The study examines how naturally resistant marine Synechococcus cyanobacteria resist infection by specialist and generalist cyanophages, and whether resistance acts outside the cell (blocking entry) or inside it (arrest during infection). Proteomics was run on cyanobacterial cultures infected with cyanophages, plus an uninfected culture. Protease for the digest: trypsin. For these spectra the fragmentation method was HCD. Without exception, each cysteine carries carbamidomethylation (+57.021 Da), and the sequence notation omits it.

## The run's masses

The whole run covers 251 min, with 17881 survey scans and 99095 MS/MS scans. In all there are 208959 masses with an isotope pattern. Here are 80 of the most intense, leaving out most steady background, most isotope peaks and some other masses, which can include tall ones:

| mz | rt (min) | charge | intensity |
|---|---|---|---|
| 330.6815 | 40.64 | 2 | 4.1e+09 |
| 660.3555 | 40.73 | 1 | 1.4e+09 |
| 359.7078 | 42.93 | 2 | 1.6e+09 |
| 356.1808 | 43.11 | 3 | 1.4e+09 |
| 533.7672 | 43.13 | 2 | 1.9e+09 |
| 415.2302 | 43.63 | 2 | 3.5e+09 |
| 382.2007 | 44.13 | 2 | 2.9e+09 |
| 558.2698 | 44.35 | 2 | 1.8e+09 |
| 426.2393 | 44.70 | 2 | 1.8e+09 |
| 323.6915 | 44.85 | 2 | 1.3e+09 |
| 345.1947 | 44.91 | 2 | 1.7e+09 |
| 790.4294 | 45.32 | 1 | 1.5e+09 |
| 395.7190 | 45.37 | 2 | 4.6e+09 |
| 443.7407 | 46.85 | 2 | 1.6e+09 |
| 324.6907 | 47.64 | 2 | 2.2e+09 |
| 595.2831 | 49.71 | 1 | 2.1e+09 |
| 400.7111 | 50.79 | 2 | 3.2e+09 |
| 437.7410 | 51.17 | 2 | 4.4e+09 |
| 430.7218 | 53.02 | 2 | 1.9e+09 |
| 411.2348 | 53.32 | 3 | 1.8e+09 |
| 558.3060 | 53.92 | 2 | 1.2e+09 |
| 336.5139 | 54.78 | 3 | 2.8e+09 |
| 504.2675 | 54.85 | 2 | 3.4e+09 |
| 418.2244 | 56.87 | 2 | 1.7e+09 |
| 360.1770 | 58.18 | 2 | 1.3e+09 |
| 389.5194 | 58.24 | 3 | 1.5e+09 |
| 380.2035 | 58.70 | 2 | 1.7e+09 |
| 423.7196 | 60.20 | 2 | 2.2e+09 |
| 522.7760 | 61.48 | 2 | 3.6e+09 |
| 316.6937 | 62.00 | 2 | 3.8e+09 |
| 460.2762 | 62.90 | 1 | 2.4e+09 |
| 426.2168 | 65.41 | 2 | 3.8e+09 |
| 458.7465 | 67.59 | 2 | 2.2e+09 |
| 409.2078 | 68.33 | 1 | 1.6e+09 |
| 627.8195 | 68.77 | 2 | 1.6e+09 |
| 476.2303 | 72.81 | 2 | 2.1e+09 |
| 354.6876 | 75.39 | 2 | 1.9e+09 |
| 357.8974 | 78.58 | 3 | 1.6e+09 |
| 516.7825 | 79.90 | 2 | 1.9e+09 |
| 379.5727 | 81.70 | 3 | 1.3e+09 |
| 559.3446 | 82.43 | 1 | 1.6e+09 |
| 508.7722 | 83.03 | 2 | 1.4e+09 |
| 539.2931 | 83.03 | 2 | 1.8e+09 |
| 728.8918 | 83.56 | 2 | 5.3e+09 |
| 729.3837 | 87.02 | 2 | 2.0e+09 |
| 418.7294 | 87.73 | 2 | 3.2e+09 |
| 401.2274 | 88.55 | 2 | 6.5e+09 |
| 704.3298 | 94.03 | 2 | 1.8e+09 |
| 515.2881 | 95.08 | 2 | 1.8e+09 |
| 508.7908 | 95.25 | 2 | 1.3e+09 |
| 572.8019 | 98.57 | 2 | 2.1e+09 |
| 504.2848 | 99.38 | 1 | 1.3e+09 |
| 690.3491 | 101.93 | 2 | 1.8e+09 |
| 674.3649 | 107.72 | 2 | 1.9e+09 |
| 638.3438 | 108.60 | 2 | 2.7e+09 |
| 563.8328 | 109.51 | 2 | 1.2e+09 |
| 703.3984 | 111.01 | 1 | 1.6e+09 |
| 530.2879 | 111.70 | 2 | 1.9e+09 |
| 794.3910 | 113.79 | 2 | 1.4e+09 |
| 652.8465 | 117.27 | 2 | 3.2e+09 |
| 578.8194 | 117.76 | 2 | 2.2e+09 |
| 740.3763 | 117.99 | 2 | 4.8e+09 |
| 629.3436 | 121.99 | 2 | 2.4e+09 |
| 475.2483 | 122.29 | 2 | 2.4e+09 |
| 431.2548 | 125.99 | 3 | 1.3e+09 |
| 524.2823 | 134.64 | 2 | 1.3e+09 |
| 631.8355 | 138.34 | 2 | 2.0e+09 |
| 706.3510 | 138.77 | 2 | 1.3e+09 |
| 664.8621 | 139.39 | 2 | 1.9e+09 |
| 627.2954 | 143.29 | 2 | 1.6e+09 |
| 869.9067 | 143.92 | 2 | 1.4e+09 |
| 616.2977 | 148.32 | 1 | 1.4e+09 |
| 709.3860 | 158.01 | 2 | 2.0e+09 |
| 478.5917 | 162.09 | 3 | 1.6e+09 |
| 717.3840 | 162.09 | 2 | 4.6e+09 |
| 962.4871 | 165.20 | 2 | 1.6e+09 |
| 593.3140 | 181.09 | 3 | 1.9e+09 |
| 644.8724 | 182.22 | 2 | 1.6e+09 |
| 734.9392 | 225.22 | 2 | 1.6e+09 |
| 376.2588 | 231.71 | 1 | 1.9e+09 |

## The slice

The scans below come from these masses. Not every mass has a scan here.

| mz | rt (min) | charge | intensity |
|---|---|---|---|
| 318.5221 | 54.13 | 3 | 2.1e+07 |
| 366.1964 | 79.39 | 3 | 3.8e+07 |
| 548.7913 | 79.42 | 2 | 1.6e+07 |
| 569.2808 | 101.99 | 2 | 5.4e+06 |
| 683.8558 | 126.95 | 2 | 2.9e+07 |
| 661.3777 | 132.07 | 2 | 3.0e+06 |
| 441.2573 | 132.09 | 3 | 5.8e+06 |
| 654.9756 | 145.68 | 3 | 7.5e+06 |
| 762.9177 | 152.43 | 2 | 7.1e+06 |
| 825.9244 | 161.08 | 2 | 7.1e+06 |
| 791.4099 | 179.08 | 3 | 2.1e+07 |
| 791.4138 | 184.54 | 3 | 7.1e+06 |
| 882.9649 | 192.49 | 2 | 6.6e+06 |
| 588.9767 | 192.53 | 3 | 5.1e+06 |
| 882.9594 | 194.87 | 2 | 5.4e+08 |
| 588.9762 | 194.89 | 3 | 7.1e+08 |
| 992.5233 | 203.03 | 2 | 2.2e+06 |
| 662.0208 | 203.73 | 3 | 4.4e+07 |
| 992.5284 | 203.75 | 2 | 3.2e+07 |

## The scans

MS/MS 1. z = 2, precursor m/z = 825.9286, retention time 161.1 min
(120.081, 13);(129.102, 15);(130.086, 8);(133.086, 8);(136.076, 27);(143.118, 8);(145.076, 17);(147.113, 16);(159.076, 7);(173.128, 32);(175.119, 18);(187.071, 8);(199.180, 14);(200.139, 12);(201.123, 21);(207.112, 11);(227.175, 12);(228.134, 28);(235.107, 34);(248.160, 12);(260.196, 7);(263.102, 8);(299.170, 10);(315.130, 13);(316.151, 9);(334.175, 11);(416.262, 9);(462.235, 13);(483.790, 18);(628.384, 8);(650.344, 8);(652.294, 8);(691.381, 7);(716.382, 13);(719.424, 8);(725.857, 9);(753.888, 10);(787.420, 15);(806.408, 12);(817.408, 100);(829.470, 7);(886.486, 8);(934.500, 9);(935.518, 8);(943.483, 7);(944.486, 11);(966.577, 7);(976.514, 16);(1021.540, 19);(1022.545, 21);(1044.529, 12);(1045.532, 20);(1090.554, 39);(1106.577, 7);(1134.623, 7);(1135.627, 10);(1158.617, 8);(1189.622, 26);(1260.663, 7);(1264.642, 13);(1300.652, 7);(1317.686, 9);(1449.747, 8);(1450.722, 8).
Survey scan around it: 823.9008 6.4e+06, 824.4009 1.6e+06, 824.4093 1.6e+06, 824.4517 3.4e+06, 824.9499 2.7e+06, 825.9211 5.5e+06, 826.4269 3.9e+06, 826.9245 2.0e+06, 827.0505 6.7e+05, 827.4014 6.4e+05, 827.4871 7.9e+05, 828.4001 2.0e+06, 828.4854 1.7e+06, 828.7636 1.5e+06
Match: YAVQVNGLDCLAVTK
Probability correct: 99%
Assigned peaks:
129.102  y1-H2O
130.086  y1-NH3
136.076  immonium Y
147.113  y1
207.112  a2
235.107  b2
248.160  y2
299.170  internal AVQ
334.175  b3
462.235  b4
650.344  y12-H2O²⁺
691.381  y6
806.408  y7
817.408  prec-NH3²⁺
976.514  y9
1090.554  y10
1189.622  y11
1300.652  y12-NH3
1317.686  y12

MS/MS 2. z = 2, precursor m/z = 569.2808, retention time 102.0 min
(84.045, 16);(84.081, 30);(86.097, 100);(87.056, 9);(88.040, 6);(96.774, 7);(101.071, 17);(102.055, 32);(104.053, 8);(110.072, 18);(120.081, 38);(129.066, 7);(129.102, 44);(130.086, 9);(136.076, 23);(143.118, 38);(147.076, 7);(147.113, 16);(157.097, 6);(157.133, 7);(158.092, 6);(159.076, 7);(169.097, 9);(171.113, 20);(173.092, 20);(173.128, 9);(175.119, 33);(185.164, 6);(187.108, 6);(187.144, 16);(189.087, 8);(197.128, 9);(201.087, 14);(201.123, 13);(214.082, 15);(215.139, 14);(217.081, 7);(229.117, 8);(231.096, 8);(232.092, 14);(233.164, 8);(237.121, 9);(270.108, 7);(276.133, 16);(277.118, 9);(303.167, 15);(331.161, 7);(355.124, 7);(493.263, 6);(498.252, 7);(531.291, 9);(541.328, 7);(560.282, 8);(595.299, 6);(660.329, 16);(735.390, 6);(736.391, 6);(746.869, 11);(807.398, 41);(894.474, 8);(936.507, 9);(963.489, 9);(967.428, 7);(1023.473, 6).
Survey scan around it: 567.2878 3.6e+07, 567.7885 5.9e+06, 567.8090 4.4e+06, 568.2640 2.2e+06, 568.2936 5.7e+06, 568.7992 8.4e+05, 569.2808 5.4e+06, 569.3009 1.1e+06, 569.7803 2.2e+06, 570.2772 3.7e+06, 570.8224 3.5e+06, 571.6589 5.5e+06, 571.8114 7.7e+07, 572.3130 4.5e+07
Match: SSGVFEEVQR
Probability correct: 99%
Assigned peaks:
84.045  immonium E-H2O
101.071  immonium Q
102.055  immonium E
120.081  immonium F
147.076  a2
158.092  y1-NH3
175.119  y1
214.082  b3-H2O
232.092  b3
303.167  a4
331.161  b4
531.291  y4
660.329  y5
807.398  y6
963.489  y8

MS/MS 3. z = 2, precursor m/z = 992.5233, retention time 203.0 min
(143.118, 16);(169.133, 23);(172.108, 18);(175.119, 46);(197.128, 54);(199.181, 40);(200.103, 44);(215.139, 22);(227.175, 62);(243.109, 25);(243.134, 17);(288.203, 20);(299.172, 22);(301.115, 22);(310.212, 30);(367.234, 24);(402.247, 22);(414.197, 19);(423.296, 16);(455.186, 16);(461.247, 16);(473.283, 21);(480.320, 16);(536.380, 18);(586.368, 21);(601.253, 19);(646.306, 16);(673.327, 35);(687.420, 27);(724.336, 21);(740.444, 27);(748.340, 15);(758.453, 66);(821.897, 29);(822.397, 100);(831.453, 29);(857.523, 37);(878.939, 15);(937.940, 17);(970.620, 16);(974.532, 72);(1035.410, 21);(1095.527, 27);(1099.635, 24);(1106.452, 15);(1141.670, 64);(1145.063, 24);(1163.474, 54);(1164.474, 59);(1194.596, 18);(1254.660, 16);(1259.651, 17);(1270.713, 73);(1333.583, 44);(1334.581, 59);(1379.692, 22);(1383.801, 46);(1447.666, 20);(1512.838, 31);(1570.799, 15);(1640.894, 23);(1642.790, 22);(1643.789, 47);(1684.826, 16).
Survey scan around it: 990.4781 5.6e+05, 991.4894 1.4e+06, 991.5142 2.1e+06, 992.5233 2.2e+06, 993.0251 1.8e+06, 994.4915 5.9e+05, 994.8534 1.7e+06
Match: LLIPVIGIGAGDDCDGQIR selected as M+2
Probability correct: 99%
Assigned peaks:
175.119  y1
199.181  a2
227.175  b2
288.203  y2
299.172  internal GQI
301.115  internal DGQ
310.212  internal IPV
367.234  internal PVIG
414.197  internal DGQI
423.296  internal LIPV
473.283  y4
480.320  internal PVIGI
536.380  b5
748.340  y6
821.897  y16²⁺
822.397  y16²⁺ M+1
1035.410  y9
1106.452  y10
1163.474  y11
1164.474  y11 M+1
1333.583  y13
1334.581  y13 M+1
1642.790  y16
1643.789  y16 M+1

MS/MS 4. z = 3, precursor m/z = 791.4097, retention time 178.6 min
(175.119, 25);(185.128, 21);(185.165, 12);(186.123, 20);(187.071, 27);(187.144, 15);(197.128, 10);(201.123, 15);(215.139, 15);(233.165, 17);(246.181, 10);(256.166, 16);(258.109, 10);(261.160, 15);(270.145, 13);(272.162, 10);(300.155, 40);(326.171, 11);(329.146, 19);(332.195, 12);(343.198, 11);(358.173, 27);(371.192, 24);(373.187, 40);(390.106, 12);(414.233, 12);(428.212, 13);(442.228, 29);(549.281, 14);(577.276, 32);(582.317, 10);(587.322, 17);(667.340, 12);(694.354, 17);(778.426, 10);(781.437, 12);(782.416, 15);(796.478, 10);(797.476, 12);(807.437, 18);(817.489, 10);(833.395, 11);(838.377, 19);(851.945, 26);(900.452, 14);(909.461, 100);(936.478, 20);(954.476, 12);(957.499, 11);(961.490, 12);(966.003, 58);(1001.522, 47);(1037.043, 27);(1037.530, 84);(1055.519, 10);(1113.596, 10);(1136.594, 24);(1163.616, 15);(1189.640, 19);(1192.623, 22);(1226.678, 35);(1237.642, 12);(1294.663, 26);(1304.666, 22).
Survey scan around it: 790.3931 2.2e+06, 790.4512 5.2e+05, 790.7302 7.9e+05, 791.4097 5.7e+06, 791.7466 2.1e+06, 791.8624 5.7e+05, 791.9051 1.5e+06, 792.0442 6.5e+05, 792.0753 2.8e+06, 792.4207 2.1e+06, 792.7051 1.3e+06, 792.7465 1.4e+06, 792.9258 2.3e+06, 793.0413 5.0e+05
Match: GEIAAIN[Deamidated]GLDLDGSDLSLNKEVK
Probability correct: 90%
Assigned peaks:
187.071  b2
246.181  y2
256.166  internal IAA
272.162  a3
300.155  b3
343.198  a4
371.192  b4
414.233  a5
442.228  b5
851.945  y16²⁺
900.452  y17-H2O²⁺
909.461  y17²⁺
966.003  y18²⁺
1001.522  y19²⁺
1037.043  y20²⁺
1055.519  b21-NH3²⁺
1189.640  y11
1304.666  y12

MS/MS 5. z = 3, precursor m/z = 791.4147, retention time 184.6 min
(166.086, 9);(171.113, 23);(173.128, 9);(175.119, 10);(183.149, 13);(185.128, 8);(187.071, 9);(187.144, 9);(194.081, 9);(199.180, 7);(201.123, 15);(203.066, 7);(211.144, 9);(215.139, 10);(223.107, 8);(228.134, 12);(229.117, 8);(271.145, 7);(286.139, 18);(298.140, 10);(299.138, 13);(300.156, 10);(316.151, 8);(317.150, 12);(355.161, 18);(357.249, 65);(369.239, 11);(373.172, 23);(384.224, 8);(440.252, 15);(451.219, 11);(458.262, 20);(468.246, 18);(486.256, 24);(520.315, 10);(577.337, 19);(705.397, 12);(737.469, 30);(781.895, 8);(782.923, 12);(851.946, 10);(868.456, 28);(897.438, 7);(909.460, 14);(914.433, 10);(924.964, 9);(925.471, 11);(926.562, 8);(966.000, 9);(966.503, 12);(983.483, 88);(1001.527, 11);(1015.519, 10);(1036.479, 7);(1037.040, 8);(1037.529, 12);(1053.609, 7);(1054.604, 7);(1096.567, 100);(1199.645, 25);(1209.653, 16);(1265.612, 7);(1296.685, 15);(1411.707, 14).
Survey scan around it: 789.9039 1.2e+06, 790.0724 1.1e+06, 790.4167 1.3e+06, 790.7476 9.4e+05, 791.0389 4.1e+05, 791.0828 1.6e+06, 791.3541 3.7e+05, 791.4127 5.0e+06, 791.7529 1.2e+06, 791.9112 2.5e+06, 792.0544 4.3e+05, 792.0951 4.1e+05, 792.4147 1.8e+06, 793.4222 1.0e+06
Same precursor as scan 4, but 6 min later. The peaks in common include that scan's b2, b3, y16²⁺, y17²⁺, y18²⁺, y19²⁺ and y20²⁺.
Match: GEIAAIN[Deamidated]GLDLDGSDLSLNKEVK
Probability correct: 80%
Assigned peaks:
187.071  b2
300.156  b3
851.946  y16²⁺
909.460  y17²⁺
966.000  y18²⁺
966.503  y18²⁺ M+1
1001.527  y19²⁺
1037.040  y20²⁺

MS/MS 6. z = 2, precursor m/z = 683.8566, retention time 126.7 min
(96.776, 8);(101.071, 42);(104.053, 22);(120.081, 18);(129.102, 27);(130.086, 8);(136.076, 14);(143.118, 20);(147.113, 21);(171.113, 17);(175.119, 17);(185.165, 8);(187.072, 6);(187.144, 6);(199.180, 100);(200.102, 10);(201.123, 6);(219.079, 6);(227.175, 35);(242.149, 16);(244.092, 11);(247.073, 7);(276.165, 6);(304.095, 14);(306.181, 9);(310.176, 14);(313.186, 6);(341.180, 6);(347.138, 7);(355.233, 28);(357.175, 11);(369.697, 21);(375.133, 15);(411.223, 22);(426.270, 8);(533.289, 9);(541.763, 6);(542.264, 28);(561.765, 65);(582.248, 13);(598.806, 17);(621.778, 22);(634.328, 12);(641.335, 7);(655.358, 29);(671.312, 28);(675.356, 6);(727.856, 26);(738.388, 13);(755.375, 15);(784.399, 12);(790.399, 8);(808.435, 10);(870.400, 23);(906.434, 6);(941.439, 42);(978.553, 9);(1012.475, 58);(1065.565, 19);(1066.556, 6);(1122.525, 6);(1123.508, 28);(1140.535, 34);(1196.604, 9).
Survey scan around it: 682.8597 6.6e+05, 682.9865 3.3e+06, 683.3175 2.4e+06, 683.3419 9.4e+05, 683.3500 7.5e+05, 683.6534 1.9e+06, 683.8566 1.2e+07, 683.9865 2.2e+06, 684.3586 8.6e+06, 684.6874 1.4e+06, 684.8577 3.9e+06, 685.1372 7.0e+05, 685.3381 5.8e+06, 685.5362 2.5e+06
Match: LIQAADNVMTYK
Probability correct: 99%
Assigned peaks:
101.071  immonium Q
104.053  immonium M
129.102  y1-H2O
130.086  y1-NH3
136.076  immonium Y
147.113  y1
187.072  internal AD
199.180  a2
200.102  internal QA
227.175  b2
242.149  internal IQ
310.176  y2
313.186  internal IQA
355.233  b3
411.223  y3
426.270  b4
542.264  y4
561.765  y10-H2O²⁺
641.335  y5
755.375  y6
870.400  y7
941.439  y8
1012.475  y9
1122.525  y10-H2O
1123.508  y10-NH3
1140.535  y10

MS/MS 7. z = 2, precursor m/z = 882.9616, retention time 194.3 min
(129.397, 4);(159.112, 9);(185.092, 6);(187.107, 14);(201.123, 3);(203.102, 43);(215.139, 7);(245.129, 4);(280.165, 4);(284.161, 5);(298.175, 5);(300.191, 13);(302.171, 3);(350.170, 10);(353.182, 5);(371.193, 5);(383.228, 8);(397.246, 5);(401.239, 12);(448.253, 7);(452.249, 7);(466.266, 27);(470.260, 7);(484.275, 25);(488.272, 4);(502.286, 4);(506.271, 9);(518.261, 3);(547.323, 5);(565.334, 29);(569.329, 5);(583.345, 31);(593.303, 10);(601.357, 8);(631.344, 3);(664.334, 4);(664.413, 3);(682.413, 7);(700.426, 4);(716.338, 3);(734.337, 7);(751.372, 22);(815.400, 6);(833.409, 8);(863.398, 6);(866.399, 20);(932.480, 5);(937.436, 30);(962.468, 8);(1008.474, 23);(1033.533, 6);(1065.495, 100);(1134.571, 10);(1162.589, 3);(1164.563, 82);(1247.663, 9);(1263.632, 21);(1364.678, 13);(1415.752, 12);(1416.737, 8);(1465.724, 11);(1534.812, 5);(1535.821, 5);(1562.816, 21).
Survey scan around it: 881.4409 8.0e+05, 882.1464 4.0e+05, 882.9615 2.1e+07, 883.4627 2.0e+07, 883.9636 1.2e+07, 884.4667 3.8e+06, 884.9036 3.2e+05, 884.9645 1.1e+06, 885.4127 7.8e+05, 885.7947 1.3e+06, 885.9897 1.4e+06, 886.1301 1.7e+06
Match: SVITTVVGAADSASRFPS
Probability correct: 99%
Assigned peaks:
159.112  a2
185.092  y2-H2O
187.107  b2
201.123  internal TV
203.102  y2
215.139  internal IT
245.129  internal FP
284.161  internal TTV-H2O
300.191  b3
302.171  internal TTV
350.170  y3
383.228  b4-H2O
401.239  b4
484.275  b5-H2O
502.286  b5
506.271  y4
583.345  b6-H2O
593.303  y5
601.357  b6
664.334  y6
682.413  b7-H2O
700.426  b7
751.372  y7
866.399  y8
937.436  y9
1008.474  y10
1065.495  y11
1164.563  y12
1263.632  y13
1364.678  y14
1415.752  b15
1465.724  y15
1534.812  a16
1535.821  a16 M+1
1562.816  b16

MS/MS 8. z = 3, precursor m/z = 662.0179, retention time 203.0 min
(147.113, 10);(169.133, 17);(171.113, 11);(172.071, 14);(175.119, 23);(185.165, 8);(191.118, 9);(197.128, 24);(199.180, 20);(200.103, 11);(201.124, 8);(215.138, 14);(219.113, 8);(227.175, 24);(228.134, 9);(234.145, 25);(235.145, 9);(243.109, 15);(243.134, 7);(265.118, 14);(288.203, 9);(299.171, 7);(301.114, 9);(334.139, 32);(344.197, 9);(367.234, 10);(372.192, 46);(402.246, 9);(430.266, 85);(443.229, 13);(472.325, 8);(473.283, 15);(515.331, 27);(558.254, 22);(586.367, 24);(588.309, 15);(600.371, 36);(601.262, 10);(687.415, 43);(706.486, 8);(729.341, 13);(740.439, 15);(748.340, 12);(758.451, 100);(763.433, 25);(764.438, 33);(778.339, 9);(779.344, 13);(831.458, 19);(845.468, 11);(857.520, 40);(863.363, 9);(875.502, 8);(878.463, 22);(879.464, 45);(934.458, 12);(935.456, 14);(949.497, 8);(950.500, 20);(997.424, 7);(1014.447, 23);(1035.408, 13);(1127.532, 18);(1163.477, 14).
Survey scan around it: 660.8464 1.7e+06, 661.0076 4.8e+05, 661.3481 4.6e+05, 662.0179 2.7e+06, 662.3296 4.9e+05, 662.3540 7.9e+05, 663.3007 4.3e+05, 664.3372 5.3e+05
Match: LLIPVIGIGAGDDCDGQIR selected as M+2
Probability correct: 90%
Assigned peaks:
175.119  y1
199.180  a2
227.175  b2
288.203  y2
473.283  y4
588.309  y5
706.486  b7
748.340  y6
863.363  y7
1035.408  y9
1163.477  y11

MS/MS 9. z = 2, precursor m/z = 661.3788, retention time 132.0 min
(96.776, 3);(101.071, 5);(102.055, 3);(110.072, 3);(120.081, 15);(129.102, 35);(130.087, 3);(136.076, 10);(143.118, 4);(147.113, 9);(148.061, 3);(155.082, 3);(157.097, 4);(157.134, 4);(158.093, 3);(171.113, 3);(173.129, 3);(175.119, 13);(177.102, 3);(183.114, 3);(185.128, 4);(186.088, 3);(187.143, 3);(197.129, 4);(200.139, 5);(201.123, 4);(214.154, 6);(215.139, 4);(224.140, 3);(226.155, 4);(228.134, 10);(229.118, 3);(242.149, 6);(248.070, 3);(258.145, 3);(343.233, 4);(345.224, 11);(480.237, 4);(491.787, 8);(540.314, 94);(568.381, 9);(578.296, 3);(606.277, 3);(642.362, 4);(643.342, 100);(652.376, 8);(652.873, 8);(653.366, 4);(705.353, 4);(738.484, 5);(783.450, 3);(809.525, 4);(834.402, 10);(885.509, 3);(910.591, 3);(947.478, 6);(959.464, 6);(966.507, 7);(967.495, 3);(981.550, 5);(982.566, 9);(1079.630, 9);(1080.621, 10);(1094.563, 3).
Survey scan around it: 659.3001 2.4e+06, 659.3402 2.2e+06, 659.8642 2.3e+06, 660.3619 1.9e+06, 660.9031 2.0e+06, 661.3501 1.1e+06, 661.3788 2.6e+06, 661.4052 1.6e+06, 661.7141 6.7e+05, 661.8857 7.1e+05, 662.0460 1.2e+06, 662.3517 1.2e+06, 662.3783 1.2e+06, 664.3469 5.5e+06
Match: QIVGTLLEVHGR
Probability correct: 90%
Assigned peaks:
101.071  a1
102.055  immonium E
110.072  immonium H
158.093  y1-NH3
175.119  y1
214.154  a2
224.140  b2-H2O
242.149  b2
652.376  prec-H2O²⁺
652.873  prec-NH3²⁺
981.550  y9
1080.621  y10

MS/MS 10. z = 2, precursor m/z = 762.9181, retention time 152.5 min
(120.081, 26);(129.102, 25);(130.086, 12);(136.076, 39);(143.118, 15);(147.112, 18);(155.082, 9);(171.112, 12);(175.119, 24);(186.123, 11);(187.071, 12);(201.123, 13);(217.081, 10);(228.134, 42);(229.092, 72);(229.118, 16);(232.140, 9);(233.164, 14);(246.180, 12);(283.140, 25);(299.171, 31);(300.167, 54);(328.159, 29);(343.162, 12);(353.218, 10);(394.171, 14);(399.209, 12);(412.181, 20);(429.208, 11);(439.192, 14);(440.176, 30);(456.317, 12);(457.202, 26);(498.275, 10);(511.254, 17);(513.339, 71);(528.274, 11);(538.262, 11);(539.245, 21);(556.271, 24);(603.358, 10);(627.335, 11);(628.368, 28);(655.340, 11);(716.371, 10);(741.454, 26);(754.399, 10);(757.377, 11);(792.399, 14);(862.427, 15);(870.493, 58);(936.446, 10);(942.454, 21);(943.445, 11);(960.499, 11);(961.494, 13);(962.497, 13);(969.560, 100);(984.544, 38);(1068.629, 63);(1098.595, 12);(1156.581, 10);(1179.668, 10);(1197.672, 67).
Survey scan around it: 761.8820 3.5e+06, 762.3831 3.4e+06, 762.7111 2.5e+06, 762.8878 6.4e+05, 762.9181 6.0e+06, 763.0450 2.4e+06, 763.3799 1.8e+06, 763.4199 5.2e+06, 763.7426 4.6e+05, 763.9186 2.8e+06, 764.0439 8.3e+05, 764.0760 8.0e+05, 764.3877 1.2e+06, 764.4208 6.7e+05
Match: GGNVEVVELDGPIVK
Probability correct: 99%
Assigned peaks:
129.102  y1-H2O
130.086  y1-NH3
147.112  y1
155.082  internal GP
201.123  internal VE-CO
229.092  b3
229.118  internal VE
246.180  y2
300.167  a4
328.159  b4
343.162  internal NVE
429.208  a5
439.192  b5-H2O
440.176  b5-NH3
456.317  y4
457.202  b5
513.339  y5
528.274  a6
538.262  b6-H2O
539.245  b6-NH3
556.271  b6
628.368  y6
655.340  b7
741.454  y7
754.399  prec-NH3²⁺
870.493  y8
969.560  y9
1068.629  y10
1179.668  y11-H2O
1197.672  y11

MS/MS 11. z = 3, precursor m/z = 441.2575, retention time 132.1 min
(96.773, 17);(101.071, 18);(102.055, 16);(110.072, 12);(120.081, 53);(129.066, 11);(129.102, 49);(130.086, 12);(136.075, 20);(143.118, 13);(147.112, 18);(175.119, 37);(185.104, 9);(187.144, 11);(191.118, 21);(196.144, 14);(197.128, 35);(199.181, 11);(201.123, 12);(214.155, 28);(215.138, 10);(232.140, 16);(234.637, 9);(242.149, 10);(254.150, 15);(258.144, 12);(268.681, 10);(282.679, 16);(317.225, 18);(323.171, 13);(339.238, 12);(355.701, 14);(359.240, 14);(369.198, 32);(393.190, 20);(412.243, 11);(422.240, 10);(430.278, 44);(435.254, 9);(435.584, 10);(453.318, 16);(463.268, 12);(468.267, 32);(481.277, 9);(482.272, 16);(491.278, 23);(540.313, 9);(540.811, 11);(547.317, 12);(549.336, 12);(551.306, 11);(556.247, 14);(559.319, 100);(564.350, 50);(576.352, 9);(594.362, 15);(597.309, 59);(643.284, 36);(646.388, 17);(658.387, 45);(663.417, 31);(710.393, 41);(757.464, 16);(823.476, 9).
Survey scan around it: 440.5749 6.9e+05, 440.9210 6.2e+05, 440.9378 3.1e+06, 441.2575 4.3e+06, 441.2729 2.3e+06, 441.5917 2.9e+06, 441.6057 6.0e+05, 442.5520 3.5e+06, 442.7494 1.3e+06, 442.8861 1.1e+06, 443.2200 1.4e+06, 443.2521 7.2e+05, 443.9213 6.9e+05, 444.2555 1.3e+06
Match: QIVGTLLEVHGR
Probability correct: 99%
Assigned peaks:
101.071  a1
102.055  immonium E
110.072  immonium H
175.119  y1
185.104  y3²⁺
214.155  a2
232.140  y2
234.637  y4²⁺
242.149  b2
258.144  internal VGT
355.701  y6²⁺
369.198  y3
412.243  y7²⁺
435.254  prec-H2O³⁺
435.584  prec-NH3³⁺
468.267  y4
481.277  b5-H2O
482.272  y9-H2O²⁺
491.278  y9²⁺
540.811  y10²⁺
594.362  b6-H2O
597.309  y5
710.393  y6
823.476  y7
Probably co-isolated: KLPPQVVEAALR [z=3] - b3 339.238, y3 359.240, y4 430.278, y5 559.319, b5 564.350, y6 658.387, b6 663.417

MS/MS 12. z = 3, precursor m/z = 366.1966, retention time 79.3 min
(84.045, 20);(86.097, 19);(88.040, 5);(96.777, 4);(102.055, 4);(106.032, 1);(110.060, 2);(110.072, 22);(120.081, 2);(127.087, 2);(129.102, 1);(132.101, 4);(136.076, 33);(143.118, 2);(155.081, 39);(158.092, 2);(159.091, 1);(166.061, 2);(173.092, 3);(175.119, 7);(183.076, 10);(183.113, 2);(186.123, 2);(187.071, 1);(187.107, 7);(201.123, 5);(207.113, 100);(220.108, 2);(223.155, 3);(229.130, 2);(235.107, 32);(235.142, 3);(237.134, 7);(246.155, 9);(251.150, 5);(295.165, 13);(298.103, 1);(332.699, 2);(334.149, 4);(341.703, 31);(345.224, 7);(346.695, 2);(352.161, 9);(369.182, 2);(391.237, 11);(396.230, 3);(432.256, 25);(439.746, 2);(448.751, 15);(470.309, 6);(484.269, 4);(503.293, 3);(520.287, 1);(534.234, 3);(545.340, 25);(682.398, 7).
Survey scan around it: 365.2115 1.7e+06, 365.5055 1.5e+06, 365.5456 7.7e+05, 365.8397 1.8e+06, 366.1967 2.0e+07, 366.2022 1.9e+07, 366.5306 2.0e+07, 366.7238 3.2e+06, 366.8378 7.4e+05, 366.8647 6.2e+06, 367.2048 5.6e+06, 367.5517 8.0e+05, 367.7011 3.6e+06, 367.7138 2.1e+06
Match: EADVHLSVAR
Probability correct: 99%
Assigned peaks:
84.045  immonium E-H2O
86.097  immonium L/I
88.040  immonium D
102.055  a1
110.072  immonium H
158.092  y1-NH3
173.092  a2
175.119  y1
183.076  b2-H2O
229.130  y2-NH3
246.155  y2
298.103  b3-H2O
332.699  y6-H2O²⁺
341.703  y6²⁺
345.224  y3
352.161  internal DVH
391.237  y7²⁺
432.256  y4
439.746  y8-H2O²⁺
448.751  y8²⁺
484.269  y9²⁺
534.234  b5-H2O
545.340  y5
682.398  y6

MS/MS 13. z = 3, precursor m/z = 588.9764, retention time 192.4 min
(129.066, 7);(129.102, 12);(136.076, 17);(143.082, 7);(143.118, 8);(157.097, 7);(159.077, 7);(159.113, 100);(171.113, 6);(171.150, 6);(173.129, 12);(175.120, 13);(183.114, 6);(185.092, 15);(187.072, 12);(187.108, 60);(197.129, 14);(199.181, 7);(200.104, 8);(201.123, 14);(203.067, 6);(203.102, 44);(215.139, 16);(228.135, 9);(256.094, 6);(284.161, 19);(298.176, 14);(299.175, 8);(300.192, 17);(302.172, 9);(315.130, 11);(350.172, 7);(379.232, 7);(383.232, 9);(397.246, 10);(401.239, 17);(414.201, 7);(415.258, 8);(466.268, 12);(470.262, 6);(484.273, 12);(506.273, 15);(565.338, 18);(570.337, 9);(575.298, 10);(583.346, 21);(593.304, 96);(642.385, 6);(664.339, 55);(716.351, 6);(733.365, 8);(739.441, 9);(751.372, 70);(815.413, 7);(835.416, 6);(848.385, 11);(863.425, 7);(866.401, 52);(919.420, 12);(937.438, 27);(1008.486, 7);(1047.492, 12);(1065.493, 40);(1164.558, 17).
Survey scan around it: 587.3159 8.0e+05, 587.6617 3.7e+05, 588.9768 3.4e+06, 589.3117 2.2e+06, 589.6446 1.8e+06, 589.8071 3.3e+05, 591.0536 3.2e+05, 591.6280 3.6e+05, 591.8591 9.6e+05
Same neutral mass as scan 7, at another charge, but 2 min earlier. Recurring here: scan 7's y4, y5, y6, y7, y8, y9, y11 and y12.
Match: SVITTVVGAADSASRFPS
Probability correct: 99%
Assigned peaks:
129.066  internal GA
129.102  internal VG-CO
143.082  internal AA
157.097  internal VG
159.077  internal SA
159.113  a2
173.129  internal TV-CO
183.114  internal TV-H2O
185.092  y2-H2O
187.072  internal AD
187.108  b2
197.129  internal IT-H2O
200.104  internal GAA
201.123  internal TV
203.067  internal DS
203.102  y2
215.139  internal IT
228.135  internal VGA
284.161  internal TTV-H2O
300.192  b3
302.172  internal TTV
315.130  internal GAAD
350.172  y3
383.232  b4-H2O
401.239  b4
415.258  internal VITT
484.273  b5-H2O
506.273  y4
575.298  y5-H2O
583.346  b6-H2O
593.304  y5
664.339  y6
733.365  y15²⁺
739.441  b8-H2O
751.372  y7
848.385  y8-H2O
866.401  y8
919.420  y9-H2O
937.438  y9
1047.492  y11-H2O
1065.493  y11
1164.558  y12

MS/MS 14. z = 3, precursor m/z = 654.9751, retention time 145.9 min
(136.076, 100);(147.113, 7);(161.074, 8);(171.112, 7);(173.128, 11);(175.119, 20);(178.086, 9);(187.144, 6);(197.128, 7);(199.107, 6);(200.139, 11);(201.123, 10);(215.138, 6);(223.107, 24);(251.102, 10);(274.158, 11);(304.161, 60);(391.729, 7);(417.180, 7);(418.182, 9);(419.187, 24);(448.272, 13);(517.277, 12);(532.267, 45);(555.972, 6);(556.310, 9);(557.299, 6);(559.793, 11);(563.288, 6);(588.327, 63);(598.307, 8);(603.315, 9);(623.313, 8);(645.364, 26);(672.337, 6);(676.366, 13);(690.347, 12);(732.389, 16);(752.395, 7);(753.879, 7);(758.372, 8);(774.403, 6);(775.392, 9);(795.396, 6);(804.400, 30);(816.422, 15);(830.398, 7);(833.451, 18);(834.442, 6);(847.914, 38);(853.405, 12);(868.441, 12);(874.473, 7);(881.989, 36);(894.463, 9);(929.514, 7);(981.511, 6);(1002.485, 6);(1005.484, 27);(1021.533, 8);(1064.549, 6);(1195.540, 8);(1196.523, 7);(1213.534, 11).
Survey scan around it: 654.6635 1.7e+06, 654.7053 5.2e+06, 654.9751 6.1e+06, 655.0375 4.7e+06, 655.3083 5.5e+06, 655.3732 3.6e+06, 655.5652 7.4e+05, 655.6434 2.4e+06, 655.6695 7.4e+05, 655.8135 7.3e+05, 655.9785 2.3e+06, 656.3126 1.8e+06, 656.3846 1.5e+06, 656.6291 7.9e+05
Match: not identified

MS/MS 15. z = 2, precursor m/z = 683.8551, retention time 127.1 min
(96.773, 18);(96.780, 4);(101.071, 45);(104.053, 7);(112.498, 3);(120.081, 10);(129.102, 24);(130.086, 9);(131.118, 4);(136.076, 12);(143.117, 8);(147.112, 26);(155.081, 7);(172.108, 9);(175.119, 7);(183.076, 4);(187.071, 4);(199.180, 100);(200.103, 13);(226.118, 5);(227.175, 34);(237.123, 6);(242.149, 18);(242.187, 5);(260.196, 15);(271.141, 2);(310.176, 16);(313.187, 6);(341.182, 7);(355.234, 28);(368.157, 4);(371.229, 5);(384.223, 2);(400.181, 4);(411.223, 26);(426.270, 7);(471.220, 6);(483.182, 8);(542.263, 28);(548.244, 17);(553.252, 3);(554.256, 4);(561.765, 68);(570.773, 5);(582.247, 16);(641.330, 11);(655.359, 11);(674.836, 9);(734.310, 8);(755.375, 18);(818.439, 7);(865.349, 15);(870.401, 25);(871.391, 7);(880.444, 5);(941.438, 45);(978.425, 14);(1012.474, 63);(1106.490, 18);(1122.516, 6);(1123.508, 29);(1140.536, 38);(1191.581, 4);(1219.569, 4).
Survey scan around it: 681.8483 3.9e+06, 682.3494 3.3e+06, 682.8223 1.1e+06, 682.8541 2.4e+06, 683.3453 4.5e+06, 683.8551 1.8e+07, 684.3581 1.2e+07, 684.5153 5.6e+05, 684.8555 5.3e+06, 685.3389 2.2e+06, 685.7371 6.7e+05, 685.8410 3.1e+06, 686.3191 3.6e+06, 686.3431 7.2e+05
Same precursor as scan 6 and at about the same time. The peaks in common include that scan's y3, y4, y5, y6, y7, y8, y9 and y10.
Match: LIQAADNVMTYK
Probability correct: 99%
Assigned peaks:
101.071  immonium Q
104.053  immonium M
129.102  y1-H2O
130.086  y1-NH3
136.076  immonium Y
147.112  y1
172.108  internal QA-CO
187.071  internal AD
199.180  a2
200.103  internal QA
227.175  b2
242.149  internal IQ
271.141  internal QAA
310.176  y2
313.187  internal IQA
355.234  b3
384.223  internal IQAA
400.181  internal ADNV
411.223  y3
426.270  b4
471.220  y8²⁺
542.263  y4
561.765  y10-H2O²⁺
570.773  y10²⁺
641.330  y5
755.375  y6
870.401  y7
941.438  y8
1012.474  y9
1122.516  y10-H2O
1123.508  y10-NH3
1140.536  y10

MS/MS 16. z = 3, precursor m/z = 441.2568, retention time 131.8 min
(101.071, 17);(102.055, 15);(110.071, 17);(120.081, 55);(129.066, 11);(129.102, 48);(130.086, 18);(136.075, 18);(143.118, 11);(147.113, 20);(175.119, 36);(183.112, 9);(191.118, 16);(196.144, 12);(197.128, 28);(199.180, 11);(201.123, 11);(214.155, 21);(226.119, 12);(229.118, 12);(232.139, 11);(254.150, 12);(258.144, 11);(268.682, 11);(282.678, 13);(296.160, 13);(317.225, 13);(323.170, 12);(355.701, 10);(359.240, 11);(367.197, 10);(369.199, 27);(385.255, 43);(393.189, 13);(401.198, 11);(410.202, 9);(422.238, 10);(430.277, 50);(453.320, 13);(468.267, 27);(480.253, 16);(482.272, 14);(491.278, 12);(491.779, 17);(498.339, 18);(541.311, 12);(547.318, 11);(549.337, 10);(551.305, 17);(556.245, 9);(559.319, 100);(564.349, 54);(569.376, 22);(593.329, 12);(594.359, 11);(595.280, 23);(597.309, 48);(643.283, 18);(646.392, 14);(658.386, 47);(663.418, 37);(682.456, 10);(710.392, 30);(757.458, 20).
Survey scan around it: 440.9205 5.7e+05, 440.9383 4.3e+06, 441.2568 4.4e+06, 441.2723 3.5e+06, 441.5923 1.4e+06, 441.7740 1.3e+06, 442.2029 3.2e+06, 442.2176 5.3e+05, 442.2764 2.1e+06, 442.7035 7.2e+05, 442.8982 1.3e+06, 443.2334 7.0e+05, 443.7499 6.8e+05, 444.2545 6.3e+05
The same precursor as scan 11 and at about the same time. Recurring here: that scan's y1, y2, y3, y4, y5, y6, y6²⁺ and y9²⁺.
Match: QIVGTLLEVHGR
Probability correct: 99%
Assigned peaks:
101.071  a1
102.055  immonium E
110.071  immonium H
175.119  y1
214.155  a2
232.139  y2
258.144  internal VGT
355.701  y6²⁺
369.199  y3
468.267  y4
482.272  y9-H2O²⁺
491.278  y9²⁺
594.359  b6-H2O
597.309  y5
710.392  y6
Probably co-isolated: KLPPQVVEAALR [z=3] - y3 359.240, y4 430.277, y5 559.319, b5 564.349, y6 658.386, b6 663.418, y7 757.458

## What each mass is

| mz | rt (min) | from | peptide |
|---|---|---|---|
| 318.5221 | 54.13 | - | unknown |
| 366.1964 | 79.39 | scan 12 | EADVHLSVAR |
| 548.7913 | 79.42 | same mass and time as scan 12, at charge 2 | EADVHLSVAR |
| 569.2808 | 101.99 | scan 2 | SSGVFEEVQR |
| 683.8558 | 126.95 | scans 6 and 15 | LIQAADNVMTYK |
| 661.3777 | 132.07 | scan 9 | QIVGTLLEVHGR |
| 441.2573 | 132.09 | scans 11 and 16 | QIVGTLLEVHGR |
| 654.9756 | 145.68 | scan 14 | unknown |
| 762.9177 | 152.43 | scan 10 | GGNVEVVELDGPIVK |
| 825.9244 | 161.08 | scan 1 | YAVQVNGLDCLAVTK |
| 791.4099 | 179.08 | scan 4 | GEIAAIN[Deamidated]GLDLDGSDLSLNKEVK |
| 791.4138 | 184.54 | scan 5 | GEIAAIN[Deamidated]GLDLDGSDLSLNKEVK (uncertain) |
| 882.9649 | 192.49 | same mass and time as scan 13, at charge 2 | SVITTVVGAADSASRFPS |
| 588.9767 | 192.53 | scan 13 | SVITTVVGAADSASRFPS |
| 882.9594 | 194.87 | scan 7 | SVITTVVGAADSASRFPS |
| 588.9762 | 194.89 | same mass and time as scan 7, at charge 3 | SVITTVVGAADSASRFPS |
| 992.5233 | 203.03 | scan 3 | LLIPVIGIGAGDDCDGQIR selected as M+2 |
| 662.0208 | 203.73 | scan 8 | LLIPVIGIGAGDDCDGQIR selected as M+2 |
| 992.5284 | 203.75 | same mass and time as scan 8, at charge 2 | LLIPVIGIGAGDDCDGQIR selected as M+2 |